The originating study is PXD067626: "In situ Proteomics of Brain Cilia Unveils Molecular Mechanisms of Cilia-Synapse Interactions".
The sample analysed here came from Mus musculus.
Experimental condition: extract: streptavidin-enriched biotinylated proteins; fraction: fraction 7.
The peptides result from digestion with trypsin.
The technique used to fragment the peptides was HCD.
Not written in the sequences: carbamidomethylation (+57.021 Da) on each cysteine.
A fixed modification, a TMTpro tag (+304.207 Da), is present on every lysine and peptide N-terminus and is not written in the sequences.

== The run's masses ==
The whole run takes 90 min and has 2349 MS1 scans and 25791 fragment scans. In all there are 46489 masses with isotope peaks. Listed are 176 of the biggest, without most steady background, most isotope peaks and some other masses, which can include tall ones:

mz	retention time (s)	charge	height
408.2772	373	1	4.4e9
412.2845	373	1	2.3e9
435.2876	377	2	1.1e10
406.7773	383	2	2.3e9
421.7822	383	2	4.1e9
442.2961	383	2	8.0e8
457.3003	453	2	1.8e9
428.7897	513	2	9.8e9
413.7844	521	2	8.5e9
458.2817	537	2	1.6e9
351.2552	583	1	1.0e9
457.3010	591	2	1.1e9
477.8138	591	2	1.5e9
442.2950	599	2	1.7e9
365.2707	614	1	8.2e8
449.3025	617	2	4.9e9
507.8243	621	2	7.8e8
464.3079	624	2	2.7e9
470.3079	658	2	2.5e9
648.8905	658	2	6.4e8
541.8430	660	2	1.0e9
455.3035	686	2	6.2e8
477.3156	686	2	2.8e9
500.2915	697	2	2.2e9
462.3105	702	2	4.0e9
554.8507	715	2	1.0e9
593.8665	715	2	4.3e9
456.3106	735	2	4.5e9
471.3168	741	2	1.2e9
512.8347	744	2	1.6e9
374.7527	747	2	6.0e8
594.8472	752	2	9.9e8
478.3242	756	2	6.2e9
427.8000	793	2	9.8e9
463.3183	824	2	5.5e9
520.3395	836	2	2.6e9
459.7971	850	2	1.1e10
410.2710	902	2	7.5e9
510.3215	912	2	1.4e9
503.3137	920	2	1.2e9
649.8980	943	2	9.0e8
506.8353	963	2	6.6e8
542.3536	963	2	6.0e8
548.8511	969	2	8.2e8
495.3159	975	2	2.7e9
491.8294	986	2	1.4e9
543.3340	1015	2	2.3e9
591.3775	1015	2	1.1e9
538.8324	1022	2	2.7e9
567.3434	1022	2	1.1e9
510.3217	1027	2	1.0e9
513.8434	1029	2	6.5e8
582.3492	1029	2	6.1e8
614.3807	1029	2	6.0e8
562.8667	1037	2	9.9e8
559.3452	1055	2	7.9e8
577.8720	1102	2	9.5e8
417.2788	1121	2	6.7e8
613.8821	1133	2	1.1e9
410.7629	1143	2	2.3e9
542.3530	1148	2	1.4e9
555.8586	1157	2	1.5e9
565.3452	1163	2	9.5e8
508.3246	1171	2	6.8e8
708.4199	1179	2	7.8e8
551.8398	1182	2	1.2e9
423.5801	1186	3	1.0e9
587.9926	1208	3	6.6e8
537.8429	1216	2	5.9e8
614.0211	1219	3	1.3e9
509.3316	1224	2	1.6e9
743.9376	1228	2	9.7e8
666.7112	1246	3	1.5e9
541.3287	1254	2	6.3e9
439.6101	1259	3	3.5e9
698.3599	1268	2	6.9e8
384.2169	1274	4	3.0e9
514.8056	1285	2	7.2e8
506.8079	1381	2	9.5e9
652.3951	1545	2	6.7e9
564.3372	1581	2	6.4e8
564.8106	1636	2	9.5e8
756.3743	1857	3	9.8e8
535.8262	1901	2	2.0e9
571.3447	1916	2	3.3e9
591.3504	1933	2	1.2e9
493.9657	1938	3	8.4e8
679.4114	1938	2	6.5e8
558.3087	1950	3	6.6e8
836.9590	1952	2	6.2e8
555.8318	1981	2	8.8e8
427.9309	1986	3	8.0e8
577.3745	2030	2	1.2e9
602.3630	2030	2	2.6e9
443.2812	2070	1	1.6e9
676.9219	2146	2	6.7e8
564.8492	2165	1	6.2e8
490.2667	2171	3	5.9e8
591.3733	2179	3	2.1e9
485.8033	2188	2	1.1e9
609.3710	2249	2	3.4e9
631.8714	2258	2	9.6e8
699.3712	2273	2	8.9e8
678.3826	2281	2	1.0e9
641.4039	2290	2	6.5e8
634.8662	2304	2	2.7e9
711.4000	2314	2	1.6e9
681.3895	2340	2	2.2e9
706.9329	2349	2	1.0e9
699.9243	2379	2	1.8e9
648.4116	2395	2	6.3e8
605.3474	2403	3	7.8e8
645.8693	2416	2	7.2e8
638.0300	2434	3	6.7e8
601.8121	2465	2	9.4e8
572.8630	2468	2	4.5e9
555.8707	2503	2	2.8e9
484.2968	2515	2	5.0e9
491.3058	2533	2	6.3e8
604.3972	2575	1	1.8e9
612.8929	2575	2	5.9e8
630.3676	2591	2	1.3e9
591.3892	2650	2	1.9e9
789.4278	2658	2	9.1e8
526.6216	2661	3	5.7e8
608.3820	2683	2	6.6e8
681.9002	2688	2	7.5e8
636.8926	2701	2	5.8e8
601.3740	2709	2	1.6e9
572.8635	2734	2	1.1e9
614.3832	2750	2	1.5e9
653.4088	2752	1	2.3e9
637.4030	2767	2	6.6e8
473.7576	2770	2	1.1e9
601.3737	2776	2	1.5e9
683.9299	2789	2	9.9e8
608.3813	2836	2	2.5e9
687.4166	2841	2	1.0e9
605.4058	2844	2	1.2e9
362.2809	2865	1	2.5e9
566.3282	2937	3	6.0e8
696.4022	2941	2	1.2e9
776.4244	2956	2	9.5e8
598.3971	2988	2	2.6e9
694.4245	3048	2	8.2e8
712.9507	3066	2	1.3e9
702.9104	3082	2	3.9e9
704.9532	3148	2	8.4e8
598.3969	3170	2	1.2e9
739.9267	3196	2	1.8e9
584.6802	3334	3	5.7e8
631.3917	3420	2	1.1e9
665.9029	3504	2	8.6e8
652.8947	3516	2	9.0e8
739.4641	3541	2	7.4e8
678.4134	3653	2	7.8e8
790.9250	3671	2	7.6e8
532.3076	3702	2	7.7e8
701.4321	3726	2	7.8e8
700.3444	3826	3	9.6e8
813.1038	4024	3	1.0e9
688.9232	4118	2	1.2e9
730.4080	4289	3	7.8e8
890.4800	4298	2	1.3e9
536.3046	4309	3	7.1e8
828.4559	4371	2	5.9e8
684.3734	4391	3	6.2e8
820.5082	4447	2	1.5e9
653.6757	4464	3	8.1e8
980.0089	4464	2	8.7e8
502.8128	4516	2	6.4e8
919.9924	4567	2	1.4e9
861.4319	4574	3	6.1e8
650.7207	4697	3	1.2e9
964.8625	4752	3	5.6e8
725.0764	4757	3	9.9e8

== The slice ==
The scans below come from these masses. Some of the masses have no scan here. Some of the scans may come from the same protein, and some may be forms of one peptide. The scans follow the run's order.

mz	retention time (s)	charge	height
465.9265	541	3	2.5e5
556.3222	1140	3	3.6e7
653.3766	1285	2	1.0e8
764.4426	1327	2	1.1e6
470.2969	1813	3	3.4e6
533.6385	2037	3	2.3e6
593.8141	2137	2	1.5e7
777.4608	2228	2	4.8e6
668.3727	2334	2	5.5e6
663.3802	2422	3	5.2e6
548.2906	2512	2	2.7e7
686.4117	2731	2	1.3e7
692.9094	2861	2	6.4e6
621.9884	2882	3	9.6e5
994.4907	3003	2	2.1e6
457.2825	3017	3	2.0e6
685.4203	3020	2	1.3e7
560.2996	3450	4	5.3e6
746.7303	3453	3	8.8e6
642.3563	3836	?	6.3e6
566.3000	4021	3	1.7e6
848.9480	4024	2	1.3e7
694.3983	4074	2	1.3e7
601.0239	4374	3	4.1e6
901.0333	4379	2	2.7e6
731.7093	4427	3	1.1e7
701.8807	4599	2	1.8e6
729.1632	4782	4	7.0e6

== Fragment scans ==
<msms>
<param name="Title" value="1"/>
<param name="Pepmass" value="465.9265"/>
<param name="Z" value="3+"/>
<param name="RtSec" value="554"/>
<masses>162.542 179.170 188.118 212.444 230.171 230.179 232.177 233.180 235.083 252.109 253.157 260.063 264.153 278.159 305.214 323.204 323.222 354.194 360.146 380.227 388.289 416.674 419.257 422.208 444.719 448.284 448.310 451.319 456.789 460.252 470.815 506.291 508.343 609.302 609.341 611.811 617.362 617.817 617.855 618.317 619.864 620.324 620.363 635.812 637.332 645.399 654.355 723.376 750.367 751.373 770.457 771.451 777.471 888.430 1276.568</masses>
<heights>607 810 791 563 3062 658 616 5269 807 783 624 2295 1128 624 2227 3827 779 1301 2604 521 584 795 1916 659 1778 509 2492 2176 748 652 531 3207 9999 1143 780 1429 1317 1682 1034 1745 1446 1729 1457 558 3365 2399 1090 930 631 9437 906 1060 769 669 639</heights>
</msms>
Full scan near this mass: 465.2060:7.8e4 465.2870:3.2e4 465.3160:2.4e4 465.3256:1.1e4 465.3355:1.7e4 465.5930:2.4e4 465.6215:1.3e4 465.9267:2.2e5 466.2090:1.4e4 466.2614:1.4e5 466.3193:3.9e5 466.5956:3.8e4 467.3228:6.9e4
Best candidate: NSMNHGK (99%)
Protein: Zinc finger FYVE domain-containing protein 1 (Zfyve1, Q810J8)
Explained peaks:
451.32	y1 +K
508.34	y2 +G
645.40	y3 +H
323.20	y3²⁺
380.23	y4²⁺ +N
419.26	b1 +N
506.29	b2 +S
637.33	b3 +M
751.37	b4 +N
888.43	b5 +H
444.72	b5²⁺
609.34	a3
723.38	a4
460.25	parent-NH3³⁺
252.11	int. NH
305.21	cleaved tag

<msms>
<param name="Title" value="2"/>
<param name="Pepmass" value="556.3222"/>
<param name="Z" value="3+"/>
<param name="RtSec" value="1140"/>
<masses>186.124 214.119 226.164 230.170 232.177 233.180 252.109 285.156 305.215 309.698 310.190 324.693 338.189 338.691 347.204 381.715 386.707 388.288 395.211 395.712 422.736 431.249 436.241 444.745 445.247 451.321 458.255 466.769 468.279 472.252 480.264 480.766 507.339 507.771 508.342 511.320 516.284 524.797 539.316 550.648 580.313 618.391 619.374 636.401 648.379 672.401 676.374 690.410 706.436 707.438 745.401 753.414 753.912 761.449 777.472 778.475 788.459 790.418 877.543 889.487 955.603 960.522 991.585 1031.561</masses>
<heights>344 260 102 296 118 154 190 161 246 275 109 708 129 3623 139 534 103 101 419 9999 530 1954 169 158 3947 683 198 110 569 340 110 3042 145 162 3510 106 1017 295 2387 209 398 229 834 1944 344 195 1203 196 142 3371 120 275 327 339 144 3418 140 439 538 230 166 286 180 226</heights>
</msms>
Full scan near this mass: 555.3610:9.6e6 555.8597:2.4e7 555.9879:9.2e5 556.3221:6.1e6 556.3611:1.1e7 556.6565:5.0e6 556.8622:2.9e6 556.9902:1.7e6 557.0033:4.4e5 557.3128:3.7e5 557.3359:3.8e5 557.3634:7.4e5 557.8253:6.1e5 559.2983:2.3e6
Best candidate: YAHNVAAQGK (99%)
Protein: Rab GDP dissociation inhibitor alpha (Gdi1, P50396)
Explained peaks:
451.32	y1 +K
226.16	y1²⁺
508.34	y2 +G
636.40	y3 +Q
707.44	y4 +A
778.48	y5 +A
877.54	y6 +V
991.59	y7 +N
468.28	b1 +Y
539.32	b2 +A
676.37	b3 +H
338.69	b3²⁺
790.42	b4 +N
395.71	b4²⁺
889.49	b5 +V
445.25	b5²⁺
960.52	b6 +A
480.77	b6²⁺
1031.56	b7 +A
516.28	b7²⁺
580.31	b8²⁺ +Q
618.39	y3-H2O
619.37	y3-NH3
310.19	y3-NH3²⁺
690.41	y4-NH3
761.45	y5-NH3
386.71	b4-H2O²⁺
436.24	b5-H2O²⁺
472.25	b6-NH3²⁺
507.77	b7-NH3²⁺
511.32	a2
648.38	a3
550.65	parent-NH3³⁺
186.12	int. NV-CO
214.12	int. NV
252.11	int. HN
285.16	int. NVA
305.22	cleaved tag

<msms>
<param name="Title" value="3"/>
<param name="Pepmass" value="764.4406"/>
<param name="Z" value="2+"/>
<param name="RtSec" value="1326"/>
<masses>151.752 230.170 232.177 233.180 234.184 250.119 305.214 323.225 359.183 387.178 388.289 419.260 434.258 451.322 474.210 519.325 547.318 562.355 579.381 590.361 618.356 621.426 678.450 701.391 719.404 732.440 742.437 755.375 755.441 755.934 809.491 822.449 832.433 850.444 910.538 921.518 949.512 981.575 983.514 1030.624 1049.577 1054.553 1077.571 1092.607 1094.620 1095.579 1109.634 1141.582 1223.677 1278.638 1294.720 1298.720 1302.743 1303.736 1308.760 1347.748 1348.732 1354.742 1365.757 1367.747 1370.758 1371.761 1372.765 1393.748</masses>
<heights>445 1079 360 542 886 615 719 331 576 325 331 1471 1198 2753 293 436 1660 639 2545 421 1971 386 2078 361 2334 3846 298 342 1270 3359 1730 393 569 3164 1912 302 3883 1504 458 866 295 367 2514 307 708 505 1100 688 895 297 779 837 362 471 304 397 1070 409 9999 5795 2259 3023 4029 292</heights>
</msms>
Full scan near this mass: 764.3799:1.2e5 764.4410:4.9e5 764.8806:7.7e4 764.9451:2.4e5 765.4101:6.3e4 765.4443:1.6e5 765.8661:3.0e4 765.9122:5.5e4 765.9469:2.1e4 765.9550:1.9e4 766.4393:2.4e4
Best candidate: NQATMVQK (99%)
Protein: Diacylglycerol kinase zeta (Dgkz, Q80UP3)
Explained peaks:
451.32	y1 +K
579.38	y2 +Q
678.45	y3 +V
809.49	y4 +M
910.54	y5 +T
981.58	y6 +A
1109.63	y7 +Q
419.26	b1 +N
547.32	b2 +Q
618.36	b3 +A
719.40	b4 +T
850.44	b5 +M
949.51	b6 +V
1077.57	b7 +Q
562.36	y2-NH3
1092.61	y7-NH3
701.39	b4-H2O
832.43	b5-H2O
519.33	a2
590.36	a3
822.45	a5
921.52	a6
1049.58	a7
755.44	parent-H2O²⁺
755.93	parent-NH3²⁺
305.21	cleaved tag

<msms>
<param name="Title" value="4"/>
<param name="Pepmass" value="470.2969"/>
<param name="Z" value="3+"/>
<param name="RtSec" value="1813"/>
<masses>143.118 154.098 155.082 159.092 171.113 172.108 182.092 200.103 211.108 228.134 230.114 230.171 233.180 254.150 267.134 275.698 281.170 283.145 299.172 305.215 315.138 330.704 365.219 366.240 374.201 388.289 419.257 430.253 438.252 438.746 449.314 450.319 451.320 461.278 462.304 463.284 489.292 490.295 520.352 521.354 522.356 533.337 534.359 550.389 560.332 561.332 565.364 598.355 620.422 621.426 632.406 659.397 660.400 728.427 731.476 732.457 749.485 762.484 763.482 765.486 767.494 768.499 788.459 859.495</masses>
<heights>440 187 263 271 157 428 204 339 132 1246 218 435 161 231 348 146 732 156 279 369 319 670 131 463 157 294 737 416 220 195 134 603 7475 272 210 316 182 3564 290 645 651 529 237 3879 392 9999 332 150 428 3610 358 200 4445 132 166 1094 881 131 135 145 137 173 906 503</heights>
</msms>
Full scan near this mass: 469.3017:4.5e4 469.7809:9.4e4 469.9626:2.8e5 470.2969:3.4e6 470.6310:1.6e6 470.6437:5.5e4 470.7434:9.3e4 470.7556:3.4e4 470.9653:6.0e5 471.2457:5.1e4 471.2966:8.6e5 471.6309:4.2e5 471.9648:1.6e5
Best candidate: NAAVQAVK (99%)
Protein: MICOS complex subunit Mic60 (Immt, Q8CAQ8)
Explained peaks:
451.32	y1 +K
550.39	y2 +V
275.70	y2²⁺
621.43	y3 +A
749.49	y4 +Q
419.26	b1 +N
490.30	b2 +A
561.33	b3 +A
660.40	b4 +V
788.46	b5 +Q
859.50	b6 +A
731.48	y4-H2O
732.46	y4-NH3
462.30	a2
533.34	a3
632.41	a4
143.12	int. AV-CO
171.11	int. AV
172.11	int. QA-CO
200.10	int. QA
228.13	int. VQ
299.17	int. AVQ
305.22	cleaved tag

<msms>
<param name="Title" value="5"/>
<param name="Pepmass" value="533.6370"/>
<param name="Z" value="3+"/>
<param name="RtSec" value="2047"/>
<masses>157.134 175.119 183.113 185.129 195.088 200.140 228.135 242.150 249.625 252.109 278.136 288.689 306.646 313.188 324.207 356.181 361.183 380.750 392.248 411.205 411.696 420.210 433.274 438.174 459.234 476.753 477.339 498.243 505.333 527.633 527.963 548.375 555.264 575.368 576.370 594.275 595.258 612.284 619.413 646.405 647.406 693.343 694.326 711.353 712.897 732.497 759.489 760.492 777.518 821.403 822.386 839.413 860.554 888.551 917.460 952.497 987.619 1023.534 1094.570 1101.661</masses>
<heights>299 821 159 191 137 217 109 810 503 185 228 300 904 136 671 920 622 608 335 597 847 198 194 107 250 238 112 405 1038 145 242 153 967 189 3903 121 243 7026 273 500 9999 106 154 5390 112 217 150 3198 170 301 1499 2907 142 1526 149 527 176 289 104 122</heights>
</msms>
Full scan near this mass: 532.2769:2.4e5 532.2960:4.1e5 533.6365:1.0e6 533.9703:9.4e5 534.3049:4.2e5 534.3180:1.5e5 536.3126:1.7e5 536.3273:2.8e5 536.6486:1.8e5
Best candidate: SLAALQVGGHGER (99%)
Protein: Diacylglycerol kinase zeta (Dgkz, Q80UP3) (or a close relative)
Explained peaks:
175.12	y1 +R
361.18	y3 +GE
498.24	y4 +H
249.63	y4²⁺
555.26	y5 +G
278.14	y5²⁺
612.28	y6 +G
306.65	y6²⁺
711.35	y7 +V
356.18	y7²⁺
839.41	y8 +Q
420.21	y8²⁺
952.50	y9 +L
476.75	y9²⁺
1023.53	y10 +A
1094.57	y11 +A
392.25	b1 +S
505.33	b2 +L
576.37	b3 +A
647.41	b4 +A
760.49	b5 +L
888.55	b6 +Q
987.62	b7 +V
1101.66	b9 +GG
712.90	b12²⁺ +HGE
594.28	y6-H2O
595.26	y6-NH3
693.34	y7-H2O
694.33	y7-NH3
821.40	y8-H2O
822.39	y8-NH3
411.21	y8-H2O²⁺
411.70	y8-NH3²⁺
477.34	a2
548.38	a3
619.41	a4
732.50	a5
860.55	a6
527.63	parent-H2O³⁺
527.96	parent-NH3³⁺
157.13	int. LA-CO
185.13	int. LA
195.09	int. GH
200.14	int. QV-CO
228.14	int. QV
242.15	int. LQ
252.11	int. GGH
313.19	int. ALQ

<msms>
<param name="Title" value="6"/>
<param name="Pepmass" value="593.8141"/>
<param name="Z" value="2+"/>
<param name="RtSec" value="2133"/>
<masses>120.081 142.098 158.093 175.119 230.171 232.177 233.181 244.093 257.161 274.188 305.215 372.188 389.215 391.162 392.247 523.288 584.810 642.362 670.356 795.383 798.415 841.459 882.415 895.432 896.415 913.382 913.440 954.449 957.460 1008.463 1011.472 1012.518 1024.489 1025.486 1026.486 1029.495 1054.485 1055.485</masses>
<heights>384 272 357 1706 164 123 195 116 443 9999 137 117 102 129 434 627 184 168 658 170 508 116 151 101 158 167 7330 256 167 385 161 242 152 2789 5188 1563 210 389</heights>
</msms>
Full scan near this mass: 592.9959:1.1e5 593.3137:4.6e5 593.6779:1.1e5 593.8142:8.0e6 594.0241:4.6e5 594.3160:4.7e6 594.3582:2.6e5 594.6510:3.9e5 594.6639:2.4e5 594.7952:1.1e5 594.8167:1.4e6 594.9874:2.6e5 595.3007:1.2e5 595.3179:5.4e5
Best candidate: SMFQDVR (99%)
Protein: Cytosolic purine 5'-nucleotidase (Nt5c2, Q3V1L4)
Explained peaks:
175.12	y1 +R
274.19	y2 +V
389.22	y3 +D
795.38	y6 +MFQ
392.25	b1 +S
523.29	b2 +M
670.36	b3 +F
798.42	b4 +Q
913.44	b5 +D
1012.52	b6 +V
158.09	y1-NH3
257.16	y2-NH3
372.19	y3-NH3
895.43	b5-H2O
896.42	b5-NH3
642.36	a3
584.81	parent-H2O²⁺
244.09	int. QD
391.16	int. FQD
120.08	F immonium
305.22	cleaved tag

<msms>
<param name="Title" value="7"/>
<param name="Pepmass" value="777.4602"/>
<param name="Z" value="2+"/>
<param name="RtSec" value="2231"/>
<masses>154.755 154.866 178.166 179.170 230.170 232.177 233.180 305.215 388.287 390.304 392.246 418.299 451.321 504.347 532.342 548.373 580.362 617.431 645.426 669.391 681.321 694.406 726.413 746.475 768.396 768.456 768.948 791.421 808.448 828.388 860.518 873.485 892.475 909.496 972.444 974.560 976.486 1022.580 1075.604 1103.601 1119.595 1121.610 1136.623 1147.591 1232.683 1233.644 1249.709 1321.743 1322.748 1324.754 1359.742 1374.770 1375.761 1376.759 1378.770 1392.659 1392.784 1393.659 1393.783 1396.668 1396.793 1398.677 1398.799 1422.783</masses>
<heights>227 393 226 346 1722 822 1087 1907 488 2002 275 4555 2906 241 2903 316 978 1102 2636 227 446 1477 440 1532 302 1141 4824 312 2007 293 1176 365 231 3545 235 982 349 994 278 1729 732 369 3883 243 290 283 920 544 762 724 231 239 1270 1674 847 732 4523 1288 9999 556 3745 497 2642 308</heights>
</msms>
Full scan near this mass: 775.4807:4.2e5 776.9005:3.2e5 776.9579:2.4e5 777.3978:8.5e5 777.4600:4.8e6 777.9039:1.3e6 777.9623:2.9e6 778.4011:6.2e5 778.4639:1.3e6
Best candidate: INITNNEK (99%)
Protein: Casein kinase II subunit alpha (Csnk2a1, Q60737)
Explained peaks:
451.32	y1 +K
580.36	y2 +E
694.41	y3 +N
808.45	y4 +N
909.50	y5 +T
1022.58	y6 +I
1136.62	y7 +N
418.30	b1 +I
532.34	b2 +N
645.43	b3 +I
746.48	b4 +T
860.52	b5 +N
974.56	b6 +N
1103.60	b7 +E
791.42	y4-NH3
892.48	y5-NH3
1119.60	y7-NH3
390.30	a1
504.35	a2
617.43	a3
1075.60	a7
768.46	parent-H2O²⁺
768.95	parent-NH3²⁺
305.22	cleaved tag

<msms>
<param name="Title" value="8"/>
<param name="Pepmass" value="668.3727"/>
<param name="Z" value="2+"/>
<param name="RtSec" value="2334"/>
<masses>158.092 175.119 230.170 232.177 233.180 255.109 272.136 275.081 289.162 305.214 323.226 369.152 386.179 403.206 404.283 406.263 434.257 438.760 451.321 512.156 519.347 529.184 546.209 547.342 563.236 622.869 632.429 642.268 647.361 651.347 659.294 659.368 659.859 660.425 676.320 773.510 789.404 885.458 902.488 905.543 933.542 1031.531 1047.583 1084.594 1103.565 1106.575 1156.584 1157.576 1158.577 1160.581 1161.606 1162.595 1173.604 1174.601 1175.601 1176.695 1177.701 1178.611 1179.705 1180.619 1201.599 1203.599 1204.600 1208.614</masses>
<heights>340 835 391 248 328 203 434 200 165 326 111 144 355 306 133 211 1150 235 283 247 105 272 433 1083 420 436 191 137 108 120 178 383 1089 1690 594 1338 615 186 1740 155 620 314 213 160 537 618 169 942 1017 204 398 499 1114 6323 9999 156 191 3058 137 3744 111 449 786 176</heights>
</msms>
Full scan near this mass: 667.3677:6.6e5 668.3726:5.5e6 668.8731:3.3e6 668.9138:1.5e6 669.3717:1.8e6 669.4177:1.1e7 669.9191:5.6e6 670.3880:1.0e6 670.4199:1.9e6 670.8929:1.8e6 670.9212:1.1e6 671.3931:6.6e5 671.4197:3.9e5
Best candidate: ELLLCNNR (99%)
Protein: Geranylgeranyl transferase type-2 subunit alpha (Rabggta, Q9JHK4)
Explained peaks:
175.12	y1 +R
289.16	y2 +N
403.21	y3 +N
563.24	y4 +C
676.32	y5 +L
789.40	y6 +L
902.49	y7 +L
434.26	b1 +E
547.34	b2 +L
660.43	b3 +L
773.51	b4 +L
933.54	b5 +C
1047.58	b6 +N
158.09	y1-NH3
272.14	y2-NH3
386.18	y3-NH3
546.21	y4-NH3
659.29	y5-NH3
885.46	y7-NH3
406.26	a1
519.35	a2
632.43	a3
905.54	a5
659.37	parent-H2O²⁺
659.86	parent-NH3²⁺
305.21	cleaved tag

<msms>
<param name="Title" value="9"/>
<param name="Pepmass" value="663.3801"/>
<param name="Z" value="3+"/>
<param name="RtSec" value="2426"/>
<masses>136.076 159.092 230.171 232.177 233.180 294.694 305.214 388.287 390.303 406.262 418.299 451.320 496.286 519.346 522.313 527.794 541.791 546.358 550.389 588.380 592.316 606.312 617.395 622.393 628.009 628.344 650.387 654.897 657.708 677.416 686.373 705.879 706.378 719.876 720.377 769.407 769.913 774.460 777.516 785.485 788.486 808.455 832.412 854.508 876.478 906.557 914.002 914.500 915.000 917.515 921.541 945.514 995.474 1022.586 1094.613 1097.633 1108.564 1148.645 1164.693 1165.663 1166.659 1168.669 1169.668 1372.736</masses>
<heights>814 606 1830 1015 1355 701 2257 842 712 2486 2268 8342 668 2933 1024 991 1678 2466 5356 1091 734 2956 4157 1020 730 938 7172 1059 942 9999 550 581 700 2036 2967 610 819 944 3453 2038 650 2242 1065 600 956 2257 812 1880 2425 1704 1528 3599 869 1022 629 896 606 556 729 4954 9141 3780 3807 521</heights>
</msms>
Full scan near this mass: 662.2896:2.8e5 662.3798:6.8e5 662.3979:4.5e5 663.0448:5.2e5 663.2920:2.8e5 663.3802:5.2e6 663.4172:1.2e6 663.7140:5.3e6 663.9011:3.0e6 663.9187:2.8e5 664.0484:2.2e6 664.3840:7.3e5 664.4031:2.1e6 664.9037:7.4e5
Best candidate: LQAPACHENLVK (99%)
Protein: AP-2 complex subunit alpha-2 (Ap2a2, P17427)
Explained peaks:
451.32	y1 +K
550.39	y2 +V
777.52	y4 +NL
906.56	y5 +E
522.31	y6²⁺ +H
686.37	y9²⁺ +PAC
418.30	b1 +L
546.36	b2 +Q
617.40	b3 +A
785.49	b5 +PA
945.51	b6 +C
541.79	b7²⁺ +H
606.31	b8²⁺ +E
719.88	b10²⁺ +NL
769.41	b11²⁺ +V
390.30	a1
917.52	a6
657.71	parent-NH3³⁺
305.21	cleaved tag
720.38	b10²⁺ isotope
769.91	b11²⁺ isotope

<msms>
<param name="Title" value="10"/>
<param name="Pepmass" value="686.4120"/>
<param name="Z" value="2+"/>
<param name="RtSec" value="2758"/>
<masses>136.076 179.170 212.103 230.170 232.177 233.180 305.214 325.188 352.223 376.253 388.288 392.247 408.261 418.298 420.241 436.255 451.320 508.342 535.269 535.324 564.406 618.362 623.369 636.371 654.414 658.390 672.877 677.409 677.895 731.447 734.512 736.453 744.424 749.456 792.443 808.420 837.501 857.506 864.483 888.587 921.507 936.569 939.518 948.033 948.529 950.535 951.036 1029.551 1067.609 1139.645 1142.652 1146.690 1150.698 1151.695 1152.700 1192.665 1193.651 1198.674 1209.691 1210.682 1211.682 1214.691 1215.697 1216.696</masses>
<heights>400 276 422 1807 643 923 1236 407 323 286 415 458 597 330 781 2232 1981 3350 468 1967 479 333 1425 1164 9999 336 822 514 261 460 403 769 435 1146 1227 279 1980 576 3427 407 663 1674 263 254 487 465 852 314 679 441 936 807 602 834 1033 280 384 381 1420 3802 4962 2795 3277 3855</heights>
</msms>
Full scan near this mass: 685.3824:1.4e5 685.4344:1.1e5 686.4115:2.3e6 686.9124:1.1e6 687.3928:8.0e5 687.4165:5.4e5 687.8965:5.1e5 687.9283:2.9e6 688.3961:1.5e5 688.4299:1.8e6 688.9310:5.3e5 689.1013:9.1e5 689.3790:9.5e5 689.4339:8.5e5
Best candidate: MVTIDGK (99%)
Protein: Metabotropic glutamate receptor 8 (Grm8, P47743)
Explained peaks:
451.32	y1 +K
508.34	y2 +G
623.37	y3 +D
736.45	y4 +I
837.50	y5 +T
936.57	y6 +V
436.26	b1 +M
535.32	b2 +V
636.37	b3 +T
749.46	b4 +I
864.48	b5 +D
921.51	b6 +G
618.36	b3-H2O
731.45	b4-H2O
408.26	a1
677.41	parent-H2O²⁺
677.90	parent-NH3²⁺
305.21	cleaved tag

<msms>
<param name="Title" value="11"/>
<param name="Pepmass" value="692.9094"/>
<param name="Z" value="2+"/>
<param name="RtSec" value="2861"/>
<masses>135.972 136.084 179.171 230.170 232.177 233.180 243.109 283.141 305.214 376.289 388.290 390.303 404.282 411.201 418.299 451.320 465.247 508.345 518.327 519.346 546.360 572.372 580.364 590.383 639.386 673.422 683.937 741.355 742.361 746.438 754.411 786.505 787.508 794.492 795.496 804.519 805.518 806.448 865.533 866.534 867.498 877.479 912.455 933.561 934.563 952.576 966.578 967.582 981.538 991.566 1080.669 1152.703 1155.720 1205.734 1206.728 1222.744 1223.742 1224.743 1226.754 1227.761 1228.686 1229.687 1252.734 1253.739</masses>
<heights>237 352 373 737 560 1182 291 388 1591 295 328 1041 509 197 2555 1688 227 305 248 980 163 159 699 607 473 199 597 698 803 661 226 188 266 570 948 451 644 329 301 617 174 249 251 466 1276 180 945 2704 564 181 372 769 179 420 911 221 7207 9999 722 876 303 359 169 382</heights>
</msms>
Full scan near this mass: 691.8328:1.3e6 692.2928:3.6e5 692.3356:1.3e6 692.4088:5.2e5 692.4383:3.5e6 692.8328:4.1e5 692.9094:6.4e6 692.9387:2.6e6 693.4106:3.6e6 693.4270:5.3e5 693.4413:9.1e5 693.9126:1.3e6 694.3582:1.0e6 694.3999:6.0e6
Best candidate: VNLDMGK (90%)
Protein: Probable phospholipid-transporting ATPase IIA (Atp9a, O70228) (or a close relative)
Explained peaks:
451.32	y1 +K
508.35	y2 +G
639.39	y3 +M
754.41	y4 +D
867.50	y5 +L
981.54	y6 +N
404.28	b1 +V
518.33	b2 +N
746.44	b4 +LD
877.48	b5 +M
376.29	a1
305.21	cleaved tag

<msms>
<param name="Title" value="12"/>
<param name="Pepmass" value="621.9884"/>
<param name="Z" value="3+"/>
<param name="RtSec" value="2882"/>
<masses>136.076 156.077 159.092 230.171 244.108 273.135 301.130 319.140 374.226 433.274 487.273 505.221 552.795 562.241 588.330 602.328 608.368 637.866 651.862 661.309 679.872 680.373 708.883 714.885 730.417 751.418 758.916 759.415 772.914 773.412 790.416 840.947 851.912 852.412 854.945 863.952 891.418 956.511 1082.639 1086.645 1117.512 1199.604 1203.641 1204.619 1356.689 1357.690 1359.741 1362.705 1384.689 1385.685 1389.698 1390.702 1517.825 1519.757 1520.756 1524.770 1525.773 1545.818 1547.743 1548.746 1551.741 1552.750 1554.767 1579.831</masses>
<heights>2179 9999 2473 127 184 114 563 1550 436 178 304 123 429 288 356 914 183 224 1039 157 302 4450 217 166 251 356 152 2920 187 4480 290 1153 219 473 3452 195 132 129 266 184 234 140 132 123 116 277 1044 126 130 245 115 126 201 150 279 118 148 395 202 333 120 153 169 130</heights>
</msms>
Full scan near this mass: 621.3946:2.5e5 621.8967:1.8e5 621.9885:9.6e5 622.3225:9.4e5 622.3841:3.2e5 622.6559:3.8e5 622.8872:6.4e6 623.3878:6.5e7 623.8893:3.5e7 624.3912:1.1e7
Best candidate: unassigned

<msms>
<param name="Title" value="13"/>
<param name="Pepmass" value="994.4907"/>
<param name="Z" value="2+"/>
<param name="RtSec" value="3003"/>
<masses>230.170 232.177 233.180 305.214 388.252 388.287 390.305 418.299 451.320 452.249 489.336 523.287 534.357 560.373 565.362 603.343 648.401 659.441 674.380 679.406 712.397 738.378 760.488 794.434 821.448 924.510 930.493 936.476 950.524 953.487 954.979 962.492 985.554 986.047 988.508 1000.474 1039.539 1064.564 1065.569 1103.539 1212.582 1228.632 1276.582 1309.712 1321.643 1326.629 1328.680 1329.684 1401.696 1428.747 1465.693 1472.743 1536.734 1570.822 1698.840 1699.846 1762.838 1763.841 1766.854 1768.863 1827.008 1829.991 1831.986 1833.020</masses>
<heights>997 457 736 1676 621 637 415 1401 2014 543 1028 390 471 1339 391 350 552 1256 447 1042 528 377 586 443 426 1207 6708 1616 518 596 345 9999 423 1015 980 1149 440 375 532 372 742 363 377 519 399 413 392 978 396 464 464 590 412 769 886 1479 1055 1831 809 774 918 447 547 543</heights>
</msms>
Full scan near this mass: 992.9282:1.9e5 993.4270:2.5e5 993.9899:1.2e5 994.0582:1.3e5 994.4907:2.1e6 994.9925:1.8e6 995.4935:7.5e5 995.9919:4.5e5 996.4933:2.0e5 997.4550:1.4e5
Best candidate: M(+15.99)AGSAFDFENM(+15.99)K (90%)
Protein: Rab GDP dissociation inhibitor alpha (Gdi1, P50396)
Explained peaks:
451.32	y1 +K
712.40	y3 +NM(+15.99)
988.51	y5 +FE
1103.54	y6 +D
1321.64	y8 +AF
1465.69	y10 +GS
1536.73	y11 +A
452.25	b1 +M(+15.99)
523.29	b2 +A
738.38	b5 +GSA
1000.47	b7 +FD
1276.58	b9 +FE
534.36	y2-CH4SO
648.40	y3-CH4SO
924.51	y5-CH4SO
1039.54	y6-CH4SO
1401.70	y10-CH4SO
1472.74	y11-CH4SO
603.34	b4-CH4SO
674.38	b5-CH4SO
821.45	b6-CH4SO
936.48	b7-CH4SO
1212.58	b9-CH4SO
1326.63	b10-CH4SO
962.49	parent-CH4SO²⁺
305.21	cleaved tag

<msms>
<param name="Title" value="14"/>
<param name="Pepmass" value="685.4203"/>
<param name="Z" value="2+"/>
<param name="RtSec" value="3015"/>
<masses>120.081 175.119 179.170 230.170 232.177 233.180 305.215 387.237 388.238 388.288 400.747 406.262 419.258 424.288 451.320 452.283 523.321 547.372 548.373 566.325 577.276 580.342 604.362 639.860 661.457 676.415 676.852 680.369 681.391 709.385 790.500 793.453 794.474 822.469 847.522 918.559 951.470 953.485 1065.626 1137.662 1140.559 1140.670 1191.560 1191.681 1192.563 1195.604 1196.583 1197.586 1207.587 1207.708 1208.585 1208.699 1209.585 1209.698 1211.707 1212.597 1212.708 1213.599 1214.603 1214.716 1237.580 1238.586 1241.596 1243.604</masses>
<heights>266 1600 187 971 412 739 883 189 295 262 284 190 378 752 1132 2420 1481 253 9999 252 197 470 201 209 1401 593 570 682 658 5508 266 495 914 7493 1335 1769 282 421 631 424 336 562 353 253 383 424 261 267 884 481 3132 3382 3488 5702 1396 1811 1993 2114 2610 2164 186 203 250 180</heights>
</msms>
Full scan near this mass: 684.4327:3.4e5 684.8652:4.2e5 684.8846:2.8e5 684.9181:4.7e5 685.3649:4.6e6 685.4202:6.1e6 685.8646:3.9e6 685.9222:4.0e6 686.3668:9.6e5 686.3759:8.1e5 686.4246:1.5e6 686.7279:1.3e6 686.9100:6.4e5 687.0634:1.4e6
Best candidate: FAGEIPK (99%)
Protein: AP-2 complex subunit alpha-2 (Ap2a2, P17427)
Explained peaks:
451.32	y1 +K
548.37	y2 +P
661.46	y3 +I
790.50	y4 +E
847.52	y5 +G
918.56	y6 +A
452.28	b1 +F
523.32	b2 +A
580.34	b3 +G
709.39	b4 +E
822.47	b5 +I
387.24	y4-NH3²⁺
424.29	a1
681.39	a4
794.47	a5
676.42	parent-H2O²⁺
120.08	F immonium
305.22	cleaved tag

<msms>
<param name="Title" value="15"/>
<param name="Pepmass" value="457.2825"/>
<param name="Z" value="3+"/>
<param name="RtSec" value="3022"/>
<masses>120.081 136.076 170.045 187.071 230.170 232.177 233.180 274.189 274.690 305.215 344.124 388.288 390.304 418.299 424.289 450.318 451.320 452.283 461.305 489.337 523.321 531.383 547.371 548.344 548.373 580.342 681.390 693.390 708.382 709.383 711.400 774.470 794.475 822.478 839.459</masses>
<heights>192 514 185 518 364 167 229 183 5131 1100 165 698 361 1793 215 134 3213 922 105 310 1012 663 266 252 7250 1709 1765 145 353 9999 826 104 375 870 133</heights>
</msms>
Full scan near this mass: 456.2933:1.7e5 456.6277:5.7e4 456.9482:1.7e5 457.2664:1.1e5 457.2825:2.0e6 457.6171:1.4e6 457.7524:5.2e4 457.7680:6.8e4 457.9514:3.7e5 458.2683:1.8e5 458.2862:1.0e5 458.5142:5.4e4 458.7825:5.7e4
The same neutral mass as scan 14, at another charge and at about the same time. Recurring here: that scan's b1, b2, b3, b4, y1 and y2.
Best candidate: FAGEIPK (99%)
Protein: AP-2 complex subunit alpha-2 (Ap2a2, P17427)
Explained peaks:
451.32	y1 +K
548.37	y2 +P
274.69	y2²⁺
452.28	b1 +F
523.32	b2 +A
580.34	b3 +G
709.38	b4 +E
424.29	a1
681.39	a4
187.07	int. GE
120.08	F immonium
305.22	cleaved tag

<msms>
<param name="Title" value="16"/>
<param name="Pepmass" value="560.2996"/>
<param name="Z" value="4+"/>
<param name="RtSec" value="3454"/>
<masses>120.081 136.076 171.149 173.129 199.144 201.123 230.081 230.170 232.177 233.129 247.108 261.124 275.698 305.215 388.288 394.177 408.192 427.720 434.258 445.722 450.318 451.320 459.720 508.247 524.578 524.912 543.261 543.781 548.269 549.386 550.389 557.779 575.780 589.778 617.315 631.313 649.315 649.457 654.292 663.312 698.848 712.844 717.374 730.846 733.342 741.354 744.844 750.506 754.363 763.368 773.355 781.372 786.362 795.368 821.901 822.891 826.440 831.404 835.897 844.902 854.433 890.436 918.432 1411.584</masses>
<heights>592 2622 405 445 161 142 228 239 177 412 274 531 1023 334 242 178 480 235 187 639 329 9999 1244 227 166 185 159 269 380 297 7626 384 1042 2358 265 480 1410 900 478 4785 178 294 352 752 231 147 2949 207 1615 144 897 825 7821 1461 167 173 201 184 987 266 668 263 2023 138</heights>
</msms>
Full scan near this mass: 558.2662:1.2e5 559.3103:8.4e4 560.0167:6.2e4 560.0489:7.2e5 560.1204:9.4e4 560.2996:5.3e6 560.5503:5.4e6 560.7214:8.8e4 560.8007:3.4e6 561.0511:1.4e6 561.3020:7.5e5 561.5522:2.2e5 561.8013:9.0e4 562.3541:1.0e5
Best candidate: EAM(+15.99)EHPYFYTVVK (99%)
Protein: Casein kinase II subunit alpha (Csnk2a1, Q60737)
Explained peaks:
451.32	y1 +K
550.39	y2 +V
275.70	y2²⁺
649.46	y3 +V
750.51	y4 +T
434.26	b1 +E
781.37	b4 +AM(+15.99)E
918.43	b5 +H
459.72	b5²⁺
508.25	b6²⁺ +P
589.78	b7²⁺ +Y
663.31	b8²⁺ +F
744.84	b9²⁺ +Y
795.37	b10²⁺ +T
844.90	b11²⁺ +V
717.37	b4-CH4SO
763.37	b4-H2O
854.43	b5-CH4SO
786.36	b10-H2O²⁺
835.90	b11-H2O²⁺
890.44	a5
171.15	int. VV-CO
173.13	int. TV-CO
199.14	int. VV
201.12	int. TV
233.13	int. PY-CO
261.12	int. PY
408.19	int. PYF
120.08	F immonium
136.08	Y immonium
305.22	cleaved tag

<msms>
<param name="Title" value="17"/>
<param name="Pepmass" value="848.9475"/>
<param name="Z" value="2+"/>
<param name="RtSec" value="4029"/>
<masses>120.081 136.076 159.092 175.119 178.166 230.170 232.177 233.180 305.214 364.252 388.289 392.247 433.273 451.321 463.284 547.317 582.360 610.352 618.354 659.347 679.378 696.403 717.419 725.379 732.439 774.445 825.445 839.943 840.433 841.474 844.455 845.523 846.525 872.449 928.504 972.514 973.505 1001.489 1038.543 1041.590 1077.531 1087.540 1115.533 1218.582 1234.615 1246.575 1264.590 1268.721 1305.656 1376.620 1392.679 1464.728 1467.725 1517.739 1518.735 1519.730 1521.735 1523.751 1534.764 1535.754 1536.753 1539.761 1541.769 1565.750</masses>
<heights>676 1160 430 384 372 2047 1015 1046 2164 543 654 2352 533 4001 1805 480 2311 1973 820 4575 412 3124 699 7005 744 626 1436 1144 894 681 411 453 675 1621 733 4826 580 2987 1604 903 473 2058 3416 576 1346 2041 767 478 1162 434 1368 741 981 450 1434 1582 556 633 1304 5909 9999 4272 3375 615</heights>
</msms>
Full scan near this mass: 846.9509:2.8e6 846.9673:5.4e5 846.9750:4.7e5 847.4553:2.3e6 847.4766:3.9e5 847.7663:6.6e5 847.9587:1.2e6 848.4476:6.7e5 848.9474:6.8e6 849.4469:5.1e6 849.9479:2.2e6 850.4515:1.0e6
Best candidate: SAFDFENMK (99%)
Protein: Rab GDP dissociation inhibitor alpha (Gdi1, P50396)
Explained peaks:
451.32	y1 +K
582.36	y2 +M
696.40	y3 +N
825.45	y4 +E
972.51	y5 +F
1087.54	y6 +D
1234.62	y7 +F
1305.66	y8 +A
392.25	b1 +S
463.28	b2 +A
610.35	b3 +F
725.38	b4 +D
872.45	b5 +F
1001.49	b6 +E
1115.53	b7 +N
1246.58	b8 +M
679.38	y3-NH3
364.25	a1
844.46	a5
1218.58	a8
839.94	parent-H2O²⁺
840.43	parent-NH3²⁺
120.08	F immonium
305.21	cleaved tag

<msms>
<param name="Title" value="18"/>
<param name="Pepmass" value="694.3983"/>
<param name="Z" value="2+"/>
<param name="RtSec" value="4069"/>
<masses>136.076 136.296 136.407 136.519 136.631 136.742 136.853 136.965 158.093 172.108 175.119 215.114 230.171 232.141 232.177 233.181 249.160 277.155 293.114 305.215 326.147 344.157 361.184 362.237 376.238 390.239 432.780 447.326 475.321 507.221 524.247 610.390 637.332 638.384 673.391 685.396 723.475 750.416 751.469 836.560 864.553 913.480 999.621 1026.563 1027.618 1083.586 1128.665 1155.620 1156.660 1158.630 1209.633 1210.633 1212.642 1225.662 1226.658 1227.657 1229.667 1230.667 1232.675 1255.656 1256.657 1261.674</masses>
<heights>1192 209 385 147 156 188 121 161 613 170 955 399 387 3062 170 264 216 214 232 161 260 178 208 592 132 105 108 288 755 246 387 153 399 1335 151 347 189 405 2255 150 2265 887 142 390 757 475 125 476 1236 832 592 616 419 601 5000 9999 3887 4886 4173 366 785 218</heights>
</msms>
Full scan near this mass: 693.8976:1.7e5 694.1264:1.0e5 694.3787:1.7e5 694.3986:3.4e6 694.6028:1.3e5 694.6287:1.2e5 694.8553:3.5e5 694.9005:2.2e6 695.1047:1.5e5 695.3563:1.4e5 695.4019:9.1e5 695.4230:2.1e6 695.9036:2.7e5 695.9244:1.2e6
Best candidate: GIYLLYEGR (99%)
Protein: Translational activator of cytochrome c oxidase 1 (Taco1, Q8K0Z7)
Explained peaks:
175.12	y1 +R
232.14	y2 +G
361.18	y3 +E
524.25	y4 +Y
637.33	y5 +L
750.42	y6 +L
913.48	y7 +Y
1026.56	y8 +I
362.24	b1 +G
475.32	b2 +I
638.38	b3 +Y
751.47	b4 +L
864.55	b5 +L
1027.62	b6 +Y
1156.66	b7 +E
158.09	y1-NH3
215.11	y2-NH3
344.16	y3-NH3
507.22	y4-NH3
447.33	a2
610.39	a3
723.48	a4
836.56	a5
999.62	a6
1128.67	a7
685.40	parent-H2O²⁺
390.24	int. IYL
136.08	Y immonium
305.22	cleaved tag

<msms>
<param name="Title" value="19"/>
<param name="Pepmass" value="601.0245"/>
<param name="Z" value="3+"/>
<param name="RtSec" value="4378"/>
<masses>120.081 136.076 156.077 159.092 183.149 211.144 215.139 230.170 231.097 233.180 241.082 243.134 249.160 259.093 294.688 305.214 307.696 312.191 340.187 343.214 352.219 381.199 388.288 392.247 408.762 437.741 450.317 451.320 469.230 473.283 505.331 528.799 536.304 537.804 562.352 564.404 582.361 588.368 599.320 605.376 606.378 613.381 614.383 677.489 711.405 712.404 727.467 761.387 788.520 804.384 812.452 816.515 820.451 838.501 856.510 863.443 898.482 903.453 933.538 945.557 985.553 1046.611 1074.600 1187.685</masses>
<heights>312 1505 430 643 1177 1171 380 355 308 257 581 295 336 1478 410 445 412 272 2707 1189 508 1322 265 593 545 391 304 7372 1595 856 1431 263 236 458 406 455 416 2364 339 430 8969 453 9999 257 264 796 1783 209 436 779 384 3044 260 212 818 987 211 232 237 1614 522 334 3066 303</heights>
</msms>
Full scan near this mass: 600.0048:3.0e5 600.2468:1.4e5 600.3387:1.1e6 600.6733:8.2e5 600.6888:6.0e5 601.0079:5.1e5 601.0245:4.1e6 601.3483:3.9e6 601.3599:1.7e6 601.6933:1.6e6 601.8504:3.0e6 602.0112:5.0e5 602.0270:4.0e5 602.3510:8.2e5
Best candidate: SITPLEELYK (99%)
Protein: Rab GDP dissociation inhibitor alpha (Gdi1, P50396)
Explained peaks:
451.32	y1 +K
614.38	y2 +Y
307.70	y2²⁺
727.47	y3 +L
856.51	y4 +E
985.55	y5 +E
392.25	b1 +S
505.33	b2 +I
606.38	b3 +T
816.52	b5 +PL
945.56	b6 +E
1074.60	b7 +E
1187.69	b8 +L
838.50	y4-H2O
588.37	b3-H2O
788.52	a5
1046.61	a7
183.15	int. PL-CO
211.14	int. PL
215.14	int. IT
231.10	int. EE-CO
241.08	int. EE-H2O
243.13	int. LE
259.09	int. EE
312.19	int. ITP
340.19	int. PLE
469.23	int. PLEE
136.08	Y immonium
305.21	cleaved tag

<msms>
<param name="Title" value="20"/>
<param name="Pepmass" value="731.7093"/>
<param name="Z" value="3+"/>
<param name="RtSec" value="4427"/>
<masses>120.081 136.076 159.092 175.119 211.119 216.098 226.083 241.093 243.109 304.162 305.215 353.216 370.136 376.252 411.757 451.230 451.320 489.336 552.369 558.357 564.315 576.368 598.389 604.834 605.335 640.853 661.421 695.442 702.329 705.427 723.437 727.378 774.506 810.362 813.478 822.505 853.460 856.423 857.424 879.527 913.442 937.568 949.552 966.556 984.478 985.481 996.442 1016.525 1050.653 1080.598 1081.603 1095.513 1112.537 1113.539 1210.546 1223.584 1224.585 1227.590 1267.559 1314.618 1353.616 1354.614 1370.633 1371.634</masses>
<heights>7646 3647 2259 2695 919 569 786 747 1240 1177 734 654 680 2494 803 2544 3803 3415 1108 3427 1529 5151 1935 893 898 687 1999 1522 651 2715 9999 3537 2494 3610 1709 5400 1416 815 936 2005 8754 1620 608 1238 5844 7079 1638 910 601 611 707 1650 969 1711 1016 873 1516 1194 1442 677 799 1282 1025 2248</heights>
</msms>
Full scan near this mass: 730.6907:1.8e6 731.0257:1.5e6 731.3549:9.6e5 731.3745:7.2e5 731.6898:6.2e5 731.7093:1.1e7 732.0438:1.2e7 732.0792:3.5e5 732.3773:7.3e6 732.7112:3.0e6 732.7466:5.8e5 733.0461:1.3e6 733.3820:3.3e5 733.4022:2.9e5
Best candidate: AISFVGSN(+0.98)QAGEYIFER (85%); alternatively AISFVGSNQ(+0.98)AGEYIFER (15%)
Protein: Methylmalonate-semialdehyde/malonate-semialdehyde dehydrogenase [acylating], mitochondrial (Aldh6a1, Q9EQ20)
Explained peaks, assuming the first:
175.12	y1 +R
304.16	y2 +E
451.23	y3 +F
564.32	y4 +I
727.38	y5 +Y
856.42	y6 +E
913.44	y7 +G
984.48	y8 +A
1112.54	y9 +Q
376.25	b1 +A
489.34	b2 +I
576.37	b3 +S
723.44	b4 +F
822.51	b5 +V
879.53	b6 +G
966.56	b7 +S
1095.51	y9-NH3
1210.55	y10-NH3
1353.62	y12-H2O
558.36	b3-H2O
705.43	b4-H2O
695.44	a4
120.08	F immonium
136.08	Y immonium
305.22	cleaved tag
985.48	y8 isotope
1354.61	y12-H2O isotope

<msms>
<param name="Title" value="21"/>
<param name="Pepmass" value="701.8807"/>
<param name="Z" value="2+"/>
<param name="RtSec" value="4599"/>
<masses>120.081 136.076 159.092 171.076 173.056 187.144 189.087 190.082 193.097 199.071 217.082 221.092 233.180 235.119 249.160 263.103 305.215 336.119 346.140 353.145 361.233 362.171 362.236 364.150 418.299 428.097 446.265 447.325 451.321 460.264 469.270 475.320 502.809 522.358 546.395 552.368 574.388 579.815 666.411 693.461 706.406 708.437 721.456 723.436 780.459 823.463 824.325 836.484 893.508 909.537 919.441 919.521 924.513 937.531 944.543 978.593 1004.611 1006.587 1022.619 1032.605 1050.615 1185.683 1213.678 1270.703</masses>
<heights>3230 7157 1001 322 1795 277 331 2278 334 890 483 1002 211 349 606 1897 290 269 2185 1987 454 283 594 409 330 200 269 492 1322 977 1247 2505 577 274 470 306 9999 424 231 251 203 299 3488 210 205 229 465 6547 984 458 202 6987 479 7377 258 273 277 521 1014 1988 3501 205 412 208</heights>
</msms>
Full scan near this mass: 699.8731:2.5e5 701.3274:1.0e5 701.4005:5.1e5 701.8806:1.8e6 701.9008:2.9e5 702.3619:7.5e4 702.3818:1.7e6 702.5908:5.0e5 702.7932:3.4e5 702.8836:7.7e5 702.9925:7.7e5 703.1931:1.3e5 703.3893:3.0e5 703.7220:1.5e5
Best candidate: GLVFDTLYGN (99%)
Protein: Cytosolic purine 5'-nucleotidase (Nt5c2, Q3V1L4)
Explained peaks:
190.08	y2 +GN
353.15	y3 +Y
362.24	b1 +G
475.32	b2 +L
574.39	b3 +V
721.46	b4 +F
836.48	b5 +D
937.53	b6 +T
1050.62	b7 +L
1213.68	b8 +Y
1270.70	b9 +G
173.06	y2-NH3
336.12	y3-NH3
919.52	b6-H2O
1032.61	b7-H2O
447.33	a2
546.40	a3
693.46	a4
909.54	a6
1022.62	a7
1185.68	a8
189.09	int. DT-CO
193.10	int. YG-CO
199.07	int. DT-H2O
217.08	int. DT
221.09	int. YG
263.10	int. FD
346.14	int. FDT-H2O
362.17	int. VFD
364.15	int. FDT
120.08	F immonium
136.08	Y immonium
305.22	cleaved tag

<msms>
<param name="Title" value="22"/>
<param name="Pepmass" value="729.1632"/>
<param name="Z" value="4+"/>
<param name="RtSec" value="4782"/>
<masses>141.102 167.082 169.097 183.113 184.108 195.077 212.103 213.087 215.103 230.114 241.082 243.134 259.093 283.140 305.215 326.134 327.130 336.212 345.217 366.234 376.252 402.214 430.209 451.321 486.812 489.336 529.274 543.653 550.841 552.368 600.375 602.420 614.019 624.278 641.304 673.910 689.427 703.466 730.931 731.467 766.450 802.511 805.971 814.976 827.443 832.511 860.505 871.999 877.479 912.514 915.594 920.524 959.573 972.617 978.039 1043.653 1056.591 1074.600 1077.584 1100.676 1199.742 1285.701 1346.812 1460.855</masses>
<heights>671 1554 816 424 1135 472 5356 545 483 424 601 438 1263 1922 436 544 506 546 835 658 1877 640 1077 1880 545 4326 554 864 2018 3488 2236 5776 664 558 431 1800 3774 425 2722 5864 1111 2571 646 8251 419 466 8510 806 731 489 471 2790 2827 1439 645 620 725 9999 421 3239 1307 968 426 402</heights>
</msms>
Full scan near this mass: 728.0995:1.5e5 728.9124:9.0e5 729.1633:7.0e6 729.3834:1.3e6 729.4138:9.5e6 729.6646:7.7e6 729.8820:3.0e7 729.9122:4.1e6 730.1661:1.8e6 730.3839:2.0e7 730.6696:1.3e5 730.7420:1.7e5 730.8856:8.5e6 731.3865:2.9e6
Best candidate: ALLEEVDPNPANFVGAGIIHTK (99%)
Protein: AP-2 complex subunit alpha-2 (Ap2a2, P17427)
Explained peaks:
451.32	y1 +K
552.37	y2 +T
689.43	y3 +H
345.22	y3²⁺
802.51	y4 +I
915.59	y5 +I
972.62	y6 +G
486.81	y6²⁺
1043.65	y7 +A
1100.68	y8 +G
550.84	y8²⁺
1199.74	y9 +V
600.38	y9²⁺
1346.81	y10 +F
673.91	y10²⁺
1460.86	y11 +N
730.93	y11²⁺
766.45	y12²⁺ +A
814.98	y13²⁺ +P
543.65	y13³⁺
872.00	y14²⁺ +N
920.52	y15²⁺ +P
614.02	y15³⁺
978.04	y16²⁺ +D
376.25	b1 +A
489.34	b2 +L
602.42	b3 +L
731.47	b4 +E
860.51	b5 +E
959.57	b6 +V
1074.60	b7 +D
1285.70	b9 +PN
336.21	y3-H2O²⁺
805.97	y13-H2O²⁺
1056.59	b7-H2O
703.47	a4
832.51	a5
141.10	int. PA-CO
169.10	int. PA
184.11	int. PN-CO
212.10	int. PN
213.09	int. DP
215.10	int. VD
241.08	int. EE-H2O
243.13	int. LE
259.09	int. EE
283.14	int. NPA
327.13	int. DPN
430.21	int. PANF
529.27	int. PANFV
641.30	int. PNPANF
305.22	cleaved tag

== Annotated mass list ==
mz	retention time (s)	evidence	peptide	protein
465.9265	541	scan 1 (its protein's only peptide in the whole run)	NSMNHGK	Zfyve1 (rests on one peptide)
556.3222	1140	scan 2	YAHNVAAQGK	Gdi1
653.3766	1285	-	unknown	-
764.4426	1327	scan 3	NQATMVQK	Dgkz
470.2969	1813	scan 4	NAAVQAVK	Immt
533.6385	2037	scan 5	SLAALQVGGHGER	Dgkz (or a close relative)
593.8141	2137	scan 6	SMFQDVR	Nt5c2
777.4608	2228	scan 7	INITNNEK	Csnk2a1
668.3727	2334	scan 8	ELLLCNNR	Rabggta
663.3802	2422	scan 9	LQAPACHENLVK	Ap2a2
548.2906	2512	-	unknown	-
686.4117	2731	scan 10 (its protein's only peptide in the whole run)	MVTIDGK	Grm8 (rests on one peptide)
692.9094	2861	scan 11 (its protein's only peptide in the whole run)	VNLDMGK	Atp9a (or a close relative) (rests on one peptide)
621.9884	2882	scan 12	unknown	-
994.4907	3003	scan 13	M(+15.99)AGSAFDFENM(+15.99)K	Gdi1
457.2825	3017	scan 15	FAGEIPK	Ap2a2
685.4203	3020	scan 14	FAGEIPK	Ap2a2
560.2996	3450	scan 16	EAM(+15.99)EHPYFYTVVK	Csnk2a1
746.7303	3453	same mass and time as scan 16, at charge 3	EAM(+15.99)EHPYFYTVVK	Csnk2a1
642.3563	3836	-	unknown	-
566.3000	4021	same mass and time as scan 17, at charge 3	SAFDFENMK	Gdi1
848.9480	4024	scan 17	SAFDFENMK	Gdi1
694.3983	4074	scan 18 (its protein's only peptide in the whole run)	GIYLLYEGR	Taco1 (rests on one peptide)
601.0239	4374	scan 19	SITPLEELYK	Gdi1
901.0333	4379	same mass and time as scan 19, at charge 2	SITPLEELYK	Gdi1
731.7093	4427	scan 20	AISFVGSN(+0.98)QAGEYIFER (site uncertain)	Aldh6a1
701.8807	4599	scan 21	GLVFDTLYGN	Nt5c2
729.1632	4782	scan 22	ALLEEVDPNPANFVGAGIIHTK	Ap2a2

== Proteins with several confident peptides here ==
- Scans 2, 13, 17 and 19: 4 peptides of Rab GDP dissociation inhibitor alpha (Gdi1, P50396). These scans cover residues 45-54, 339-348 and 424-435 of its 447 residues.
- Scans 3 and 5: 2 peptides of Diacylglycerol kinase zeta (Dgkz, Q80UP3). These scans cover residues 569-581 and 618-625 of its 929 residues. 1 of the peptides could also come from a close relative.
- Scans 6 and 21: 2 peptides of Cytosolic purine 5'-nucleotidase (Nt5c2, Q3V1L4). These scans cover residues 99-108 and 196-202 of its 560 residues.
- Scans 7 and 16: 2 peptides of Casein kinase II subunit alpha (Csnk2a1, Q60737). These scans cover residues 57-64 and 317-329 of its 391 residues.
- Scans 9, 14, 15 and 22: 3 peptides of AP-2 complex subunit alpha-2 (Ap2a2, P17427). These scans cover residues 147-153, 486-497 and 875-896 of its 938 residues.